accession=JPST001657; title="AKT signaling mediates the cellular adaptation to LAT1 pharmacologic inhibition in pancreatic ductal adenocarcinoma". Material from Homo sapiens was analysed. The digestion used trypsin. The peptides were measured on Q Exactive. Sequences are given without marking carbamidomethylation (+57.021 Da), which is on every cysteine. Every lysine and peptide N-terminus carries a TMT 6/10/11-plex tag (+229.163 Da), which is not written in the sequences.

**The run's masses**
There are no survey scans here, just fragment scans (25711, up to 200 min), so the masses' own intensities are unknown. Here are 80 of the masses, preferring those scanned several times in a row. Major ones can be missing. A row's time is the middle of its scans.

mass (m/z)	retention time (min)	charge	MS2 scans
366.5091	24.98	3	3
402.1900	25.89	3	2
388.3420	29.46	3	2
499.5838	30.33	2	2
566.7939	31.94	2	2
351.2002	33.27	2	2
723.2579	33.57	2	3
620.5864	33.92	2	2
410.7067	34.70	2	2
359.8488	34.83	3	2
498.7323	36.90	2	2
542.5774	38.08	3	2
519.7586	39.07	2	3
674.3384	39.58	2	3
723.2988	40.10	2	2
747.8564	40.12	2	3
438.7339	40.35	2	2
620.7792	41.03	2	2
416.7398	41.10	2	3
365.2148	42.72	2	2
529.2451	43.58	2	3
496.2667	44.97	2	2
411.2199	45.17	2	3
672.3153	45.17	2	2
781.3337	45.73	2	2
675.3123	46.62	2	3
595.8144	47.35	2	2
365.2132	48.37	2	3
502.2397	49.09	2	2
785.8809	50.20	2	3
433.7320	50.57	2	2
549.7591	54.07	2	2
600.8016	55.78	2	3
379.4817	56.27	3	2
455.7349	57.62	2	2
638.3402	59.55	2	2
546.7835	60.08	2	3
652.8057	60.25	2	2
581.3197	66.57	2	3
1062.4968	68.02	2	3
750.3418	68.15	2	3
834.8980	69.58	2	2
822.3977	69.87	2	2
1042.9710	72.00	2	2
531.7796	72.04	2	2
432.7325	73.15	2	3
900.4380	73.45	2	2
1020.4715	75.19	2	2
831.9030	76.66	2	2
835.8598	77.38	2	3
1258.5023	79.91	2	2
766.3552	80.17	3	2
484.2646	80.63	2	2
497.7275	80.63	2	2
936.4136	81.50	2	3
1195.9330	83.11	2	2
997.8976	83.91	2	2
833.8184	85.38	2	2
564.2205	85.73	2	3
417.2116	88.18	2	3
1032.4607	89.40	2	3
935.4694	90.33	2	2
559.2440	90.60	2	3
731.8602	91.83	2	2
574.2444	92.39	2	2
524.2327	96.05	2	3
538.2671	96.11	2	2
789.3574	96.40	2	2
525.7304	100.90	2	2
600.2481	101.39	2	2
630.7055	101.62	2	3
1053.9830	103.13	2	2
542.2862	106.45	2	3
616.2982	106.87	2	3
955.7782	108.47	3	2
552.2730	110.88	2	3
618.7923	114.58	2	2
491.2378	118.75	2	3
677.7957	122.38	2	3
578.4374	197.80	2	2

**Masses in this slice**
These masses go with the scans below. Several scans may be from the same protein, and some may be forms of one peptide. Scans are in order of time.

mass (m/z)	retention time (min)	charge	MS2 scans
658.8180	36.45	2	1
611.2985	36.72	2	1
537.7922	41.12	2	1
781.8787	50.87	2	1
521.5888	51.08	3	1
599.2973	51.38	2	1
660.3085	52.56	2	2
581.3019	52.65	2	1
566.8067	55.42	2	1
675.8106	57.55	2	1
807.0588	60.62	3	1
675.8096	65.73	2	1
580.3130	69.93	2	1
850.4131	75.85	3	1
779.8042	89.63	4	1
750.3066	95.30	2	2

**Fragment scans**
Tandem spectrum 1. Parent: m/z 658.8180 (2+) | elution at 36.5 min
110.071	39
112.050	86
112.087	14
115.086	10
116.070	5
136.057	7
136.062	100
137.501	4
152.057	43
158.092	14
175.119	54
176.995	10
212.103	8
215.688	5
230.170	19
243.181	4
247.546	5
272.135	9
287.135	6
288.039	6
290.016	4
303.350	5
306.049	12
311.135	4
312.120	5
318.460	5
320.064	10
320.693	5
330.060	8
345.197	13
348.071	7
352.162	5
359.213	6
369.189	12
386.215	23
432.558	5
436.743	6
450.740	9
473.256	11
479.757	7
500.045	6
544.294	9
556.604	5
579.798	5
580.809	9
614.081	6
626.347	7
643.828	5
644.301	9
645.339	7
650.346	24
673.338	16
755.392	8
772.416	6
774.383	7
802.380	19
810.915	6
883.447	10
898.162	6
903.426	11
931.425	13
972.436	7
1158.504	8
Peak assignments: 112.087 [imm(R-NH3)], 158.092 [y1-NH3+], 175.119 [y1+], 230.170 [cleaved tag], 272.135 [y2-NH3+], 345.197 [b1+], 369.189 [y3-NH3+], 386.215 [y3+], 473.256 [b2+], 544.294 [b3+], 644.301 [y5+], 645.339 [a4+], 673.338 [b4+], 774.383 [a5+], 802.380 [b5+], 903.426 [a6+], 931.425 [b6+], 972.436 [y8+]
First choice: DQAEEEPNR [confident]
Source protein: Mediator of DNA damage checkpoint protein 1 (MDC1, Q14676)

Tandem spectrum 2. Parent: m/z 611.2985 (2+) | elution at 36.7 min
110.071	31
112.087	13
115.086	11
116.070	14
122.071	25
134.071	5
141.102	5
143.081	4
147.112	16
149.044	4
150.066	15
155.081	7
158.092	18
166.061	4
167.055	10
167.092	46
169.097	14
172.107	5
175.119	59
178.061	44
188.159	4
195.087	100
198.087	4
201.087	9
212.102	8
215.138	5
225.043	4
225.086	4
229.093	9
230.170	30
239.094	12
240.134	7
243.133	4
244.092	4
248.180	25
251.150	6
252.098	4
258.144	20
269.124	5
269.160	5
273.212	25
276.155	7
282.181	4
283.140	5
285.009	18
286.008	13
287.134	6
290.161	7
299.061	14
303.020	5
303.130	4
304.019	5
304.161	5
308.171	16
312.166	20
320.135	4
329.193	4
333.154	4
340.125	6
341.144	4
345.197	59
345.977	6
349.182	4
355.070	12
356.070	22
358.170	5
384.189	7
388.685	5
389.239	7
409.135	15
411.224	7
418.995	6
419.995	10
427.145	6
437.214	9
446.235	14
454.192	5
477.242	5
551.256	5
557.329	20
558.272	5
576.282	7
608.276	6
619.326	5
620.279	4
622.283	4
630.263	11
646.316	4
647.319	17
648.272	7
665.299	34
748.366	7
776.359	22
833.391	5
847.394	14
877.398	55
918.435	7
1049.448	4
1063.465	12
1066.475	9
Peak assignments: 112.087 [imm(R-NH3)], 158.092 [y1-NH3+], 175.119 [y1+], 230.170 [cleaved tag], 287.134 [y2-NH3+], 303.130 [int SGSA], 304.161 [y2+], 345.197 [b1+], 358.170 [y3-NH3+], 446.235 [y4+], 558.272 [b4-H2O+], 576.282 [b4+], 619.326 [a5+], 646.316 [y6+], 647.319 [b5+], 748.366 [a6+], 776.359 [b6+], 847.394 [b7+], 877.398 [y9+], 918.435 [b8+]
First choice: N[+0.9840]SGSAEAAER [confident]
Source protein: DnaJ homolog subfamily C member 30, mitochondrial (DNAJC30, Q96LL9)

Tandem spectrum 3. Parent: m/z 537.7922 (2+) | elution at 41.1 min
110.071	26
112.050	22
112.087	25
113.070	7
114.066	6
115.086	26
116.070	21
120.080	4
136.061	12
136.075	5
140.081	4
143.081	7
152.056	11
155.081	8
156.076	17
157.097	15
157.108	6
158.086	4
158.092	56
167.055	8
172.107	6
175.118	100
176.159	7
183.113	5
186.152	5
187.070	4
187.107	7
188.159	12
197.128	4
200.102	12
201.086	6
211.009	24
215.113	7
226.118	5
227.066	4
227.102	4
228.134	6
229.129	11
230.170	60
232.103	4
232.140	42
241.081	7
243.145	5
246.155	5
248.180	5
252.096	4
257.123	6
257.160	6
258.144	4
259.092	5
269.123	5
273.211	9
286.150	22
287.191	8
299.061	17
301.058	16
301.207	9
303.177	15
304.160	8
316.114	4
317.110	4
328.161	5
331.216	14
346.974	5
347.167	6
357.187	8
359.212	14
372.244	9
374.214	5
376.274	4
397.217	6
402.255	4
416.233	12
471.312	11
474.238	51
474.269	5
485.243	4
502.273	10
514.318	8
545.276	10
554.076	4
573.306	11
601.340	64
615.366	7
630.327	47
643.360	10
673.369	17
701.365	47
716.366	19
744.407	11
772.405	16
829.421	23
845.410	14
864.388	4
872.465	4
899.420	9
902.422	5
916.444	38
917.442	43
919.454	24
Peak assignments: 112.087 [imm(R-NH3)], 157.108 [y1-H2O+], 158.092 [y1-NH3+], 175.118 [y1+], 200.102 [int GAA], 228.134 [int VGA], 229.129 [y2-NH3+], 230.170 [cleaved tag], 246.155 [y2+], 257.123 [int GAAG], 286.150 [y3-NH3+], 303.177 [y3+], 331.216 [a1+], 357.187 [y4-NH3+], 359.212 [b1+], 374.214 [y4+], 474.238 [b2+], 485.243 [y6-NH3+], 502.273 [y6+], 573.306 [b3+], 601.340 [y7+], 630.327 [b4+], 673.369 [a5+], 701.365 [b5+], 716.366 [y8+], 744.407 [a6+], 772.405 [b6+], 829.421 [b7+]
First choice: EDVGAAGAR [confident]
Source protein: Retinitis pigmentosa 9 protein (RP9, Q8TA86)

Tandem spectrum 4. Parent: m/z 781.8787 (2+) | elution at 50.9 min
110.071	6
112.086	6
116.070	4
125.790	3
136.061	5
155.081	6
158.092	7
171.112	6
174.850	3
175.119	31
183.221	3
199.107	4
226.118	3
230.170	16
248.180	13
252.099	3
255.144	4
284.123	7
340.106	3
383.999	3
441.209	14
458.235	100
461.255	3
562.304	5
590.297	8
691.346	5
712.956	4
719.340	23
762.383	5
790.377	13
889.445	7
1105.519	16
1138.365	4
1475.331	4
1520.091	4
Peak assignments: 112.086 [imm(R-NH3)], 155.081 [int PG], 158.092 [y1-NH3+], 171.112 [int AV], 175.119 [y1+], 230.170 [cleaved tag], 284.123 [int PGE], 441.209 [y4-NH3+], 458.235 [y4+], 461.255 [b3+], 562.304 [a4+], 590.297 [b4+], 691.346 [a5+], 719.340 [b5+], 762.383 [a6+], 790.377 [b6+], 889.445 [b7+], 1105.519 [b9+]
First choice: SGSEEAVTDPGER [confident]
Source protein: Piezo-type mechanosensitive ion channel component 1 (PIEZO1, Q92508)

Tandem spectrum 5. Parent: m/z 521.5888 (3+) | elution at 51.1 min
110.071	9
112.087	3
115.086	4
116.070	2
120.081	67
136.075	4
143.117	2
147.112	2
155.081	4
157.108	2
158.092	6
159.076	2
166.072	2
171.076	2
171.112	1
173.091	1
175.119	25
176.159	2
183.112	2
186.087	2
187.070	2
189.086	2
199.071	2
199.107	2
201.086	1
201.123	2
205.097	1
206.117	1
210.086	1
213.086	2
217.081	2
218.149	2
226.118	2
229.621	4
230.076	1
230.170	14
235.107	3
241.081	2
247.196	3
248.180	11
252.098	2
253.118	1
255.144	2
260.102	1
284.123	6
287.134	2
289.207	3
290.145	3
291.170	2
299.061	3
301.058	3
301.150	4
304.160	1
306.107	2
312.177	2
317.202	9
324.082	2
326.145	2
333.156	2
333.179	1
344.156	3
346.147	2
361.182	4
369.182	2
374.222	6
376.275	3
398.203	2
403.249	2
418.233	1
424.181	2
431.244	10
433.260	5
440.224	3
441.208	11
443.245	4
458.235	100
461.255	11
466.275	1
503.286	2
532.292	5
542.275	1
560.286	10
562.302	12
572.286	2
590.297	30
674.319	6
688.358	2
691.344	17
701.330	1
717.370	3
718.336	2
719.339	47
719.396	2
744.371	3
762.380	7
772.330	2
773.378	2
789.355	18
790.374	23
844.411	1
The same neutral mass as scan 4, in a different charge state and at about the same time. The peaks in common include that scan's b3+, b4+, b5+, b6+, y1+ and y4+.
Peak assignments: 112.087 [imm(R-NH3)], 143.117 [int AV-CO], 155.081 [int PG], 157.108 [y1-H2O+], 158.092 [y1-NH3+], 159.076 [int GE-CO], 171.112 [int AV], 173.091 [int EA-CO], 175.119 [y1+], 183.112 [int VT-H2O], 187.070 [int GE], 189.086 [int SE-CO], 199.071 [int SE-H2O], 201.086 [int EA], 201.123 [int VT], 213.086 [int DP], 217.081 [int SE], 229.621 [y4++], 230.170 [cleaved tag], 284.123 [int PGE], 287.134 [y5++], 289.207 [a1+], 304.160 [y2+], 317.202 [b1+], 344.156 [y3-NH3+], 361.182 [y3+], 374.222 [b2+], 433.260 [a3+], 440.224 [y4-H2O+], 441.208 [y4-NH3+], 443.245 [b3-H2O+], 458.235 [y4+], 461.255 [b3+], 562.302 [a4+], 572.286 [b4-H2O+], 590.297 [b4+], 691.344 [a5+], 701.330 [b5-H2O+], 719.339 [b5+], 762.380 [a6+], 773.378 [y7+], 790.374 [b6+], 844.411 [y8+]
First choice: SGSEEAVTDPGER [confident]
Source protein: Piezo-type mechanosensitive ion channel component 1 (PIEZO1, Q92508)

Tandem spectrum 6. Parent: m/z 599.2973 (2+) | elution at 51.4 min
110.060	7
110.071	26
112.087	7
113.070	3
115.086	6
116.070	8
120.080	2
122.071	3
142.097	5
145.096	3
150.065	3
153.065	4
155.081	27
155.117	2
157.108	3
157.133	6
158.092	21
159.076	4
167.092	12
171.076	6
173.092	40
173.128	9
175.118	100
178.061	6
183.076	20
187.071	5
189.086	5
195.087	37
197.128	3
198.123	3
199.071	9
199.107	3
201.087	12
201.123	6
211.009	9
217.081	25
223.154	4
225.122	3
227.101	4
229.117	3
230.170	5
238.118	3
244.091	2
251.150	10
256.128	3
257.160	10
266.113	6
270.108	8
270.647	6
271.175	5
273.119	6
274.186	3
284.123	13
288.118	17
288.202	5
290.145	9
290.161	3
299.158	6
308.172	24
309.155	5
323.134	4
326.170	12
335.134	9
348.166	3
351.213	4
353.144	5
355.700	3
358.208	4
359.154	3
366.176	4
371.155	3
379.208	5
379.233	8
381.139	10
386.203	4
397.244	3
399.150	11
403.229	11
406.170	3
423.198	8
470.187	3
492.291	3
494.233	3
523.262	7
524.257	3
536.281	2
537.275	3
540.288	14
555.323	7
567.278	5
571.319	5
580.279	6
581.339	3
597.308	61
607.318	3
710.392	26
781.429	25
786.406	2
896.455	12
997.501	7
Peak assignments: no ion series assigned
First choice: unassigned

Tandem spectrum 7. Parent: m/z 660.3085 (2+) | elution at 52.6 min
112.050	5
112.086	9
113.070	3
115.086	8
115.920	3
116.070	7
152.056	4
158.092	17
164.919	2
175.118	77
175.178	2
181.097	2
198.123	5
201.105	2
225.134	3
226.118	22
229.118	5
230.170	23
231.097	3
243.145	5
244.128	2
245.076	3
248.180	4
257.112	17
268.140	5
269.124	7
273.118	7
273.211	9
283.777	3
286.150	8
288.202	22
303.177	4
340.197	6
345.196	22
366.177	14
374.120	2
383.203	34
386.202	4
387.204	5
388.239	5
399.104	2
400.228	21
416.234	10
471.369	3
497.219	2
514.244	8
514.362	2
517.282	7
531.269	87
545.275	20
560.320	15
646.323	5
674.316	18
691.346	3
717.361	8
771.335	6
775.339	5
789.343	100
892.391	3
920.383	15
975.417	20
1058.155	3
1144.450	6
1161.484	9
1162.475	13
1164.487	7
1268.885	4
Peak assignments: 112.086 [imm(R-NH3)], 158.092 [y1-NH3+], 175.118 [y1+], 198.123 [int PQ-CO], 226.118 [int PQ], 230.170 [cleaved tag], 245.076 [int ED], 286.150 [y2-NH3+], 303.177 [y2+], 345.196 [b1+], 374.120 [int EED], 383.203 [y3-NH3+], 388.239 [a2+], 400.228 [y3+], 416.234 [b2+], 514.244 [y4-NH3+], 517.282 [a3+], 531.269 [y4+], 545.275 [b3+], 646.323 [a4+], 674.316 [b4+], 771.335 [b5-H2O+], 775.339 [y6+], 789.343 [b5+], 892.391 [a6+], 920.383 [b6+], 975.417 [y8+]
First choice: DAEEDMPQR [confident]
Source protein: Mediator of DNA damage checkpoint protein 1 (MDC1, Q14676)

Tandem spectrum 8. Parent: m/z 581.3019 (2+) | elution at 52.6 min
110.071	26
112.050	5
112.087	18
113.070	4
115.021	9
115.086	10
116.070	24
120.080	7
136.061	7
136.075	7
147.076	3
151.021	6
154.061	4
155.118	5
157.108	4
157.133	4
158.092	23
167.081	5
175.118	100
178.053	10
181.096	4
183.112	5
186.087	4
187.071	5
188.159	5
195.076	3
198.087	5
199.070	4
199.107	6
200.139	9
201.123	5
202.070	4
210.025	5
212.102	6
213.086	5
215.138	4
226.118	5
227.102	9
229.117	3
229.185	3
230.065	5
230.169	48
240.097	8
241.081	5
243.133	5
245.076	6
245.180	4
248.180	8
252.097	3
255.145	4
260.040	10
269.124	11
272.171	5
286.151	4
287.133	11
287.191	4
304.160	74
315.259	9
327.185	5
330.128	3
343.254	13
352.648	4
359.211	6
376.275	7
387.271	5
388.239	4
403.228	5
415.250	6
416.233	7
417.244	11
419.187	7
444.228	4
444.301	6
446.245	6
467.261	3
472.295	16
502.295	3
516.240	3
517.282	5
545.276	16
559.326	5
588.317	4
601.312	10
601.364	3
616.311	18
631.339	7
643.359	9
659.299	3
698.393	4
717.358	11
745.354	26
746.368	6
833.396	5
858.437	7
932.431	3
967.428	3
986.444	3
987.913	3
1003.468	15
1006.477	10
Peak assignments: 112.087 [imm(R-NH3)], 157.108 [y1-H2O+], 158.092 [y1-NH3+], 175.118 [y1+], 230.169 [cleaved tag], 286.151 [y2-H2O+], 287.133 [y2-NH3+], 287.191 [b1+], 304.160 [y2+], 330.128 [int EEA], 388.239 [a2+], 416.233 [b2+], 417.244 [y3+], 517.282 [a3+], 545.276 [b3+], 588.317 [a4+], 616.311 [b4+], 717.358 [a5+], 745.354 [b5+], 746.368 [y6+], 858.437 [b6+]
First choice: GEEAELER [confident]
Source protein: FERM domain-containing protein 4A (FRMD4A, Q9P2Q2)

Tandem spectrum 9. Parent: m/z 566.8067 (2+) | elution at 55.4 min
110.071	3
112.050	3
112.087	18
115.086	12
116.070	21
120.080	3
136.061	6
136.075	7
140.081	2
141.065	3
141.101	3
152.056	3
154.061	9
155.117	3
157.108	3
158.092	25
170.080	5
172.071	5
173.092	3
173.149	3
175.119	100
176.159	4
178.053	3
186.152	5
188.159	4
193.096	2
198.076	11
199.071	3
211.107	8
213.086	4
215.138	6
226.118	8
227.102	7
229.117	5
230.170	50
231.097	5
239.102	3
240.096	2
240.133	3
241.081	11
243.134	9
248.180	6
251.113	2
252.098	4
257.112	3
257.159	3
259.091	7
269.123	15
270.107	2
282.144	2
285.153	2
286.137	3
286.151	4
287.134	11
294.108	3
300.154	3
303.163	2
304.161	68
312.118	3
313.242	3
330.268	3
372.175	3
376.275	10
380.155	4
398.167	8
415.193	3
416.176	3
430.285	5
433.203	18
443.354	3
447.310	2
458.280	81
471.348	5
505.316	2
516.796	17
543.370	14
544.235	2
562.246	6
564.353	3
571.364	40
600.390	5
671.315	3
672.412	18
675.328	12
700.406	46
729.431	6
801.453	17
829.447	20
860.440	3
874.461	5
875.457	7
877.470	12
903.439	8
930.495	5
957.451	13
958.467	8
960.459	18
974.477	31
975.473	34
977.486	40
Peak assignments: 112.087 [imm(R-NH3)], 157.108 [y1-H2O+], 158.092 [y1-NH3+], 175.119 [y1+], 215.138 [int LE-CO], 230.170 [cleaved tag], 231.097 [int EE-CO], 241.081 [int EE-H2O], 243.134 [int LE], 259.091 [int EE], 286.151 [y2-H2O+], 287.134 [y2-NH3+], 304.161 [y2+], 372.175 [int LEE], 415.193 [y3-H2O+], 416.176 [y3-NH3+], 430.285 [a2+], 433.203 [y3+], 458.280 [b2+], 543.370 [a3+], 544.235 [y4-H2O+], 562.246 [y4+], 571.364 [b3+], 672.412 [a4+], 675.328 [y5+], 700.406 [b4+], 801.453 [a5+], 829.447 [b5+]
First choice: EVLEEER [probable]
Source protein: Uncharacterized protein C11orf97 (C11orf97, A0A1B0GVM6)

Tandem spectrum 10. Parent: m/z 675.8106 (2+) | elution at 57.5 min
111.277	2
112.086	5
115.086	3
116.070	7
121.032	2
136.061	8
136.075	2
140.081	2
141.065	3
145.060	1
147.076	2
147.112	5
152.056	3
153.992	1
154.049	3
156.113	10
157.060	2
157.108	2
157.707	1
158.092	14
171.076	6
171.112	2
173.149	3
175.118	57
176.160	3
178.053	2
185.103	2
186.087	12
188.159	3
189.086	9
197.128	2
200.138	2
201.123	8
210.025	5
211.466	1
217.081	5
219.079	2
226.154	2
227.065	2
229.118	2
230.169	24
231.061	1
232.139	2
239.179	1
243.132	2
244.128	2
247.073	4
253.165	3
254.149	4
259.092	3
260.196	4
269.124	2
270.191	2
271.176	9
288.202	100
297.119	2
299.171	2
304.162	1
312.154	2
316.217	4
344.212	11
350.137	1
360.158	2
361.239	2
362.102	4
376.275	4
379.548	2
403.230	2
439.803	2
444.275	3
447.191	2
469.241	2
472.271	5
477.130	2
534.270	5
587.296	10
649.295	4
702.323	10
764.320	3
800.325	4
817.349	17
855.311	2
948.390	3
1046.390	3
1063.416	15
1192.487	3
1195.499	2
Peak assignments: 112.086 [imm(R-NH3)], 157.108 [y1-H2O+], 158.092 [y1-NH3+], 175.118 [y1+], 201.123 [int DI-CO], 219.079 [int DM-CO], 229.118 [int DI], 230.169 [cleaved tag], 231.061 [int DD], 247.073 [int DM], 270.191 [y2-H2O+], 271.176 [y2-NH3+], 288.202 [y2+], 316.217 [a1+], 344.212 [b1+], 360.158 [int MDI], 362.102 [int DDM], 403.230 [y3+], 444.275 [a2+], 472.271 [b2+], 477.130 [int DDDM], 534.270 [y4+], 587.296 [b3+], 649.295 [y5+], 702.323 [b4+], 764.320 [y6+], 800.325 [b5-NH3+], 817.349 [b5+], 948.390 [b6+], 1046.390 [b7-NH3+], 1063.416 [b7+]
First choice: NQDDDMDIR [confident]
Source protein: 1-phosphatidylinositol 3-phosphate 5-kinase (PIKFYVE, Q9Y2I7)

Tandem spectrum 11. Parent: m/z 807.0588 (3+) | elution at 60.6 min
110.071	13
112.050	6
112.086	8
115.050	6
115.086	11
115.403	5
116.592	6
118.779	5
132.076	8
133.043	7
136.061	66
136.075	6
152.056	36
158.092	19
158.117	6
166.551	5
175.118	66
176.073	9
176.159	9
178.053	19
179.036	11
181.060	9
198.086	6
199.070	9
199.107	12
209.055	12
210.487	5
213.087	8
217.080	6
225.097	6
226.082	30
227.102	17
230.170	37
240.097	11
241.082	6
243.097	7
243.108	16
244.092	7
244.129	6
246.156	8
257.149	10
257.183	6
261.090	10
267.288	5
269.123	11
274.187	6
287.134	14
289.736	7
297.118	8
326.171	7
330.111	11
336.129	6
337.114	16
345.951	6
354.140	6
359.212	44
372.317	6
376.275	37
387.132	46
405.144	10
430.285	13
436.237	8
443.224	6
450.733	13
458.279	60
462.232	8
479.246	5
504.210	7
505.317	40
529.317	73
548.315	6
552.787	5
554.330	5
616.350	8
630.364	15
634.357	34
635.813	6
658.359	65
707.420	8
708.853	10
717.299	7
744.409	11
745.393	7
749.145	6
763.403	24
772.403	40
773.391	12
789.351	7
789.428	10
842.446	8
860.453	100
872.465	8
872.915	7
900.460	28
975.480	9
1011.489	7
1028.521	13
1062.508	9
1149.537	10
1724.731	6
Peak assignments: 199.107 [int PE-CO], 213.087 [int DP], 226.082 [int EN-H2O], 227.102 [int PE], 230.170 [cleaved tag], 243.108 [int NQ], 244.092 [int EN], 359.212 [b1+], 376.275 [y1+], 430.285 [a2+], 458.279 [b2+], 505.317 [y2+], 529.317 [b3+], 616.350 [y3-H2O+], 630.364 [a4+], 634.357 [y3+], 658.359 [b4+], 744.409 [a5+], 745.393 [y4-H2O+], 763.403 [y4+], 772.403 [b5+], 842.446 [y5-H2O+], 860.453 [y5+], 872.465 [a6+], 900.460 [b6+], 975.480 [y6+], 1011.489 [b7-NH3+], 1028.521 [b7+], 1062.508 [y7+], 1149.537 [y8+]
First choice: EVAENQQNQSSDPEEEK [confident]
Source protein: Band 4.1-like protein 2 (EPB41L2, O43491)

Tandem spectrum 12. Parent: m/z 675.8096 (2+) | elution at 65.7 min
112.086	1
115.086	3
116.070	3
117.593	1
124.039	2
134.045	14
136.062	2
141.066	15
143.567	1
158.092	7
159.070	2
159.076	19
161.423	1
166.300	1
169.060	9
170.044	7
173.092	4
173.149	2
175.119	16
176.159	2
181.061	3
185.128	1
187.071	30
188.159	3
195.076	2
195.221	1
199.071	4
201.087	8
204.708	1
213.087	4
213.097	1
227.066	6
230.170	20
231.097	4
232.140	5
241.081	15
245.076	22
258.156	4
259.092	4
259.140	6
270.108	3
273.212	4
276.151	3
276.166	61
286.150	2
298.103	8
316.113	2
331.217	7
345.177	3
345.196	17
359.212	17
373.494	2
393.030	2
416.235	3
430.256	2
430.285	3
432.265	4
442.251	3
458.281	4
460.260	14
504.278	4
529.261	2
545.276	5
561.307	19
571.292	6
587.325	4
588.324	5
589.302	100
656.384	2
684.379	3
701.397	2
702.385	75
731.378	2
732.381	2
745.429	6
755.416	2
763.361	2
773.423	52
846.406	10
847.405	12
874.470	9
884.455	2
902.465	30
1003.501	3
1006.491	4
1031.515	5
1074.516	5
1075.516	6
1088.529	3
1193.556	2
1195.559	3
Peak assignments: 134.045 [y1+], 159.076 [int EG-CO], 169.060 [int EG-H2O], 173.092 [int AE-CO], 185.128 [int LA], 187.071 [int EG], 201.087 [int AE], 213.087 [int TE-H2O], 230.170 [cleaved tag], 231.097 [int TE], 241.081 [int EE-H2O], 245.076 [y2-H2O+], 259.092 [int EE], 298.103 [int EEG-H2O], 316.113 [int EEG], 331.217 [a1+], 359.212 [b1+], 432.265 [a2+], 442.251 [b2-H2O+], 460.260 [b2+], 561.307 [a3+], 571.292 [b3-H2O+], 589.302 [b3+], 684.379 [b4-H2O+], 702.385 [b4+], 745.429 [a5+], 755.416 [b5-H2O+], 773.423 [b5+], 874.470 [a6+], 884.455 [b6-H2O+], 902.465 [b6+], 1031.515 [b7+], 1088.529 [b8+]
First choice: ETELAEEGED [confident]
Source protein: Band 4.1-like protein 2 (EPB41L2, O43491)
Likely co-fragmented peptide: DLEGSDIDTR (2+, m/z 675.34): 175.119 [y1+], 276.166 [y2+], 458.281 [b2+], 504.278 [y4+], 587.325 [b3+], 731.378 [b5+], 763.361 [y7+], 846.406 [b6+], 1074.516 [b8+]

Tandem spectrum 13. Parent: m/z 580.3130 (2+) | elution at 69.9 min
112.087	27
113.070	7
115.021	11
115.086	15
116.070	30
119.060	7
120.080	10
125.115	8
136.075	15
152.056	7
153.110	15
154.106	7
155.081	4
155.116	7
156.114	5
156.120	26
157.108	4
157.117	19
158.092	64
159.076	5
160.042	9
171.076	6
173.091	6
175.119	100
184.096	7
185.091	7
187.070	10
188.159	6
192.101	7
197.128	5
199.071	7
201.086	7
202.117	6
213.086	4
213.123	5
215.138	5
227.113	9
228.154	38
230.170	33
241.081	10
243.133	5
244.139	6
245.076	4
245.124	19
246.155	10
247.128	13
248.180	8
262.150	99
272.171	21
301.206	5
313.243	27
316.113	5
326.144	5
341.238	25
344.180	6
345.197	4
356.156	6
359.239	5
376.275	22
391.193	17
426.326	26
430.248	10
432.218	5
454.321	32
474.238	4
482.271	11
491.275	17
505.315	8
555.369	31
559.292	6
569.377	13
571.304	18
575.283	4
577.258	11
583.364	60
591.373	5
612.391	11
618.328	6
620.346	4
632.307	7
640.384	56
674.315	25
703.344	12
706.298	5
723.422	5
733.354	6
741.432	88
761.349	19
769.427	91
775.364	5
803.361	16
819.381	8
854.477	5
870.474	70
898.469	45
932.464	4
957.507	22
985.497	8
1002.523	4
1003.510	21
Peak assignments: no ion series assigned
First choice: not identified

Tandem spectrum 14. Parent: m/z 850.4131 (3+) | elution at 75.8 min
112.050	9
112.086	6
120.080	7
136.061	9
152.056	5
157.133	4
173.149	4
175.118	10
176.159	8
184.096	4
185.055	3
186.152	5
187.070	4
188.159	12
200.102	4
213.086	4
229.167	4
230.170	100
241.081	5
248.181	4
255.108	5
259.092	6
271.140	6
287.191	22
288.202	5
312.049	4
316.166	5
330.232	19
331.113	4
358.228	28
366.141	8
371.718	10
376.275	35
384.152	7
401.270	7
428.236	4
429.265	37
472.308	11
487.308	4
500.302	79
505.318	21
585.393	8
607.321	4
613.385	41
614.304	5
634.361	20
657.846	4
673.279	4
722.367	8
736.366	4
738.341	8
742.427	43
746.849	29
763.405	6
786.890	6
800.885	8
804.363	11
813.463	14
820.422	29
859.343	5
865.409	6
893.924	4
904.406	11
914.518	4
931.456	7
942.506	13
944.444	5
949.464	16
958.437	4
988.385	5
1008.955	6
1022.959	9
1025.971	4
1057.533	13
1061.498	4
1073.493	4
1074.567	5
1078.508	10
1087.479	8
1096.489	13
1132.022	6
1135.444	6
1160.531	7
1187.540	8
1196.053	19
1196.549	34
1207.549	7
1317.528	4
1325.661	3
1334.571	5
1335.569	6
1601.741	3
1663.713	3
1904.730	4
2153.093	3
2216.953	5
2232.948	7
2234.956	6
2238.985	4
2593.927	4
Peak assignments: 112.086 [imm(R-NH3)], 187.070 [int EG], 230.170 [cleaved tag], 241.081 [int EE-H2O], 259.092 [int EE], 287.191 [b1+], 330.232 [a2+], 358.228 [b2+], 376.275 [y1+], 401.270 [a3+], 429.265 [b3+], 472.308 [a4+], 487.308 [y2-H2O+], 500.302 [b4+], 505.318 [y2+], 585.393 [a5+], 607.321 [b10++], 613.385 [b5+], 634.361 [y3+], 736.366 [b12++], 738.341 [y10-NH3++], 742.427 [b6+], 746.849 [y10++], 763.405 [y4+], 800.885 [b13++], 804.363 [y11++], 813.463 [b7+], 820.422 [y5+], 865.409 [b14++], 893.924 [b15++], 904.406 [y13++], 914.518 [a8+], 931.456 [y6-H2O+], 942.506 [b8+], 949.464 [y6+], 958.437 [b16++], 1022.959 [b17++], 1057.533 [b9+], 1078.508 [y7+], 1087.479 [b18++], 1132.022 [y18++], 1207.549 [y8+], 1325.661 [b11-NH3+]
First choice: GAAAIEAEDREEEEGEEEK [confident]
Source protein: Piezo-type mechanosensitive ion channel component 1 (PIEZO1, Q92508)

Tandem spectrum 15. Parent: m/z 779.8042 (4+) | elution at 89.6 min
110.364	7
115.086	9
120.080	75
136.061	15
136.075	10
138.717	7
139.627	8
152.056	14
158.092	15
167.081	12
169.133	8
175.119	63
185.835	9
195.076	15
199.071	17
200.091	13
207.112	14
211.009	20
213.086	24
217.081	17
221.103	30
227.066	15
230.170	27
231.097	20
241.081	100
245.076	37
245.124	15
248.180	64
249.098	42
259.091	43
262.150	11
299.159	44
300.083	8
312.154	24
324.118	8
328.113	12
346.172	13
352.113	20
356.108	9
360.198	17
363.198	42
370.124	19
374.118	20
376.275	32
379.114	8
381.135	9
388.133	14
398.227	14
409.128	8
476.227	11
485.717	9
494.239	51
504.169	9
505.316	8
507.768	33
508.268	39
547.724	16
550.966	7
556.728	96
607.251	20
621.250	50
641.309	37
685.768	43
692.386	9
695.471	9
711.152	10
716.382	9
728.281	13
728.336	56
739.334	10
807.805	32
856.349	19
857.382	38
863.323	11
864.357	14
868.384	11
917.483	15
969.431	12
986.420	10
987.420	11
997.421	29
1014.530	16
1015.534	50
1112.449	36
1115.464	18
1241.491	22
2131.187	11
Peak assignments: 120.080 [imm(F)], 158.092 [y1-NH3+], 175.119 [y1+], 199.071 [int ES-H2O], 213.086 [int TE-H2O], 217.081 [int ES], 227.066 [int ED-H2O], 230.170 [cleaved tag], 231.097 [int TE], 241.081 [int EE-H2O], 245.076 [int ED], 245.124 [y2-NH3+], 259.091 [int EE], 262.150 [y2+], 312.154 [y5-H2O++], 346.172 [y3-NH3+], 356.108 [int EED-H2O], 363.198 [y3+], 370.124 [int EEE-H2O], 374.118 [int EED], 388.133 [int EEE], 476.227 [y4-H2O+], 494.239 [y4+], 547.724 [b7-H2O++], 556.728 [b7++], 621.250 [b8++], 641.309 [y5+], 685.768 [b9++], 728.336 [y6+], 739.334 [b4+], 807.805 [b11++], 857.382 [y7+], 863.323 [b12-H2O++], 868.384 [b5+], 969.431 [a6+], 986.420 [y8+], 987.420 [y8+ isotope], 997.421 [b6+], 1112.449 [b7+], 1115.464 [y9+], 1241.491 [b8+]
First choice: Q[-17.0265]HCTEEDEEEDEEEEEESFMTSR [likely]
Source protein: Serine/threonine-protein phosphatase 4 regulatory subunit 2 (PPP4R2, Q9NY27), if the peptide is right

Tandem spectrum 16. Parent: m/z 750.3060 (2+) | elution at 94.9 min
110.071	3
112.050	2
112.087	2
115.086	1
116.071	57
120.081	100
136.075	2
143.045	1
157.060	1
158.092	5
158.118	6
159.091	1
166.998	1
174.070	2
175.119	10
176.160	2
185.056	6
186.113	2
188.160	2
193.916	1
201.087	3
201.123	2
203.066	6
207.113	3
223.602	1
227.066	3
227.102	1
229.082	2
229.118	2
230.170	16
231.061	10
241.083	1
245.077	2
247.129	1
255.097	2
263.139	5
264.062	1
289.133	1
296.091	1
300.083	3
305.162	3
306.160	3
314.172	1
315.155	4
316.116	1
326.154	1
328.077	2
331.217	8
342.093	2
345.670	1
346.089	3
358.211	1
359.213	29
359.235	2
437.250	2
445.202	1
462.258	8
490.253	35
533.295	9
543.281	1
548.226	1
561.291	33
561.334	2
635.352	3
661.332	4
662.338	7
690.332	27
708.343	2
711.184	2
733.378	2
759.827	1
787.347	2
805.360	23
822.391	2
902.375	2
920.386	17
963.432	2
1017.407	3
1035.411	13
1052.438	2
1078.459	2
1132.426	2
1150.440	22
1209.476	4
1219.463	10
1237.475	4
Peak assignments: 116.071 [y1+], 120.081 [imm(F)], 185.056 [int DS-H2O], 201.087 [int AE], 203.066 [int DS], 227.066 [int ED-H2O], 230.170 [cleaved tag], 231.061 [int DD], 245.077 [int ED], 263.139 [y2+], 316.116 [int AED], 331.217 [a1+], 346.089 [int DDD], 359.213 [b1+], 462.258 [a2+], 490.253 [b2+], 533.295 [a3+], 543.281 [b3-H2O+], 561.291 [b3+], 662.338 [a4+], 690.332 [b4+], 787.347 [b5-H2O+], 805.360 [b5+], 902.375 [b6-H2O+], 920.386 [b6+], 1017.407 [b7-H2O+], 1035.411 [b7+], 1132.426 [b8-H2O+], 1150.440 [b8+], 1209.476 [a9+], 1219.463 [b9-H2O+], 1237.475 [b9+]
First choice: EMAEDDDDSFP [confident]
Source protein: 26S proteasome non-ATPase regulatory subunit 3 (PSMD3, O43242)

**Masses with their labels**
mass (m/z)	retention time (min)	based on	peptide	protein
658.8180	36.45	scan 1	DQAEEEPNR	MDC1
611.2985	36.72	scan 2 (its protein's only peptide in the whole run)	N[+0.9840]SGSAEAAER	DNAJC30 (rests on one peptide)
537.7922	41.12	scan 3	EDVGAAGAR	RP9
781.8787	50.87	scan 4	SGSEEAVTDPGER	PIEZO1
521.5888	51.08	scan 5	SGSEEAVTDPGER	PIEZO1
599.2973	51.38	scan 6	not assigned	-
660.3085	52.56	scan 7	DAEEDMPQR	MDC1
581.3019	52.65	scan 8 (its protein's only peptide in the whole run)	GEEAELER	FRMD4A (rests on one peptide)
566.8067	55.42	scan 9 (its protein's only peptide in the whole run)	EVLEEER	C11orf97 (rests on one peptide)
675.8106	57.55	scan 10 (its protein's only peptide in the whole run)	NQDDDMDIR	PIKFYVE (rests on one peptide)
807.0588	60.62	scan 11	EVAENQQNQSSDPEEEK	EPB41L2
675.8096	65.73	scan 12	ETELAEEGED	EPB41L2
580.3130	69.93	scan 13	not assigned	-
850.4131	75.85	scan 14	GAAAIEAEDREEEEGEEEK	PIEZO1
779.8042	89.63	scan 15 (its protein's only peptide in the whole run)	Q[-17.0265]HCTEEDEEEDEEEEEESFMTSR (uncertain)	PPP4R2, if the peptide is right (rests on one peptide)
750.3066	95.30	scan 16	EMAEDDDDSFP	PSMD3

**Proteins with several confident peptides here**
- Scans 1 and 7: 2 peptides of Mediator of DNA damage checkpoint protein 1 (MDC1, Q14676). These scans cover residues 430-438 and 1867-1875 of its 2089 residues.
- Scans 4, 5 and 14: 2 peptides of Piezo-type mechanosensitive ion channel component 1 (PIEZO1, Q92508). These scans cover residues 1619-1631 and 1885-1903 of its 2521 residues.
- Scans 11 and 12: 2 peptides of Band 4.1-like protein 2 (EPB41L2, O43491). These scans cover residues 29-45 and 996-1005 of its 1005 residues.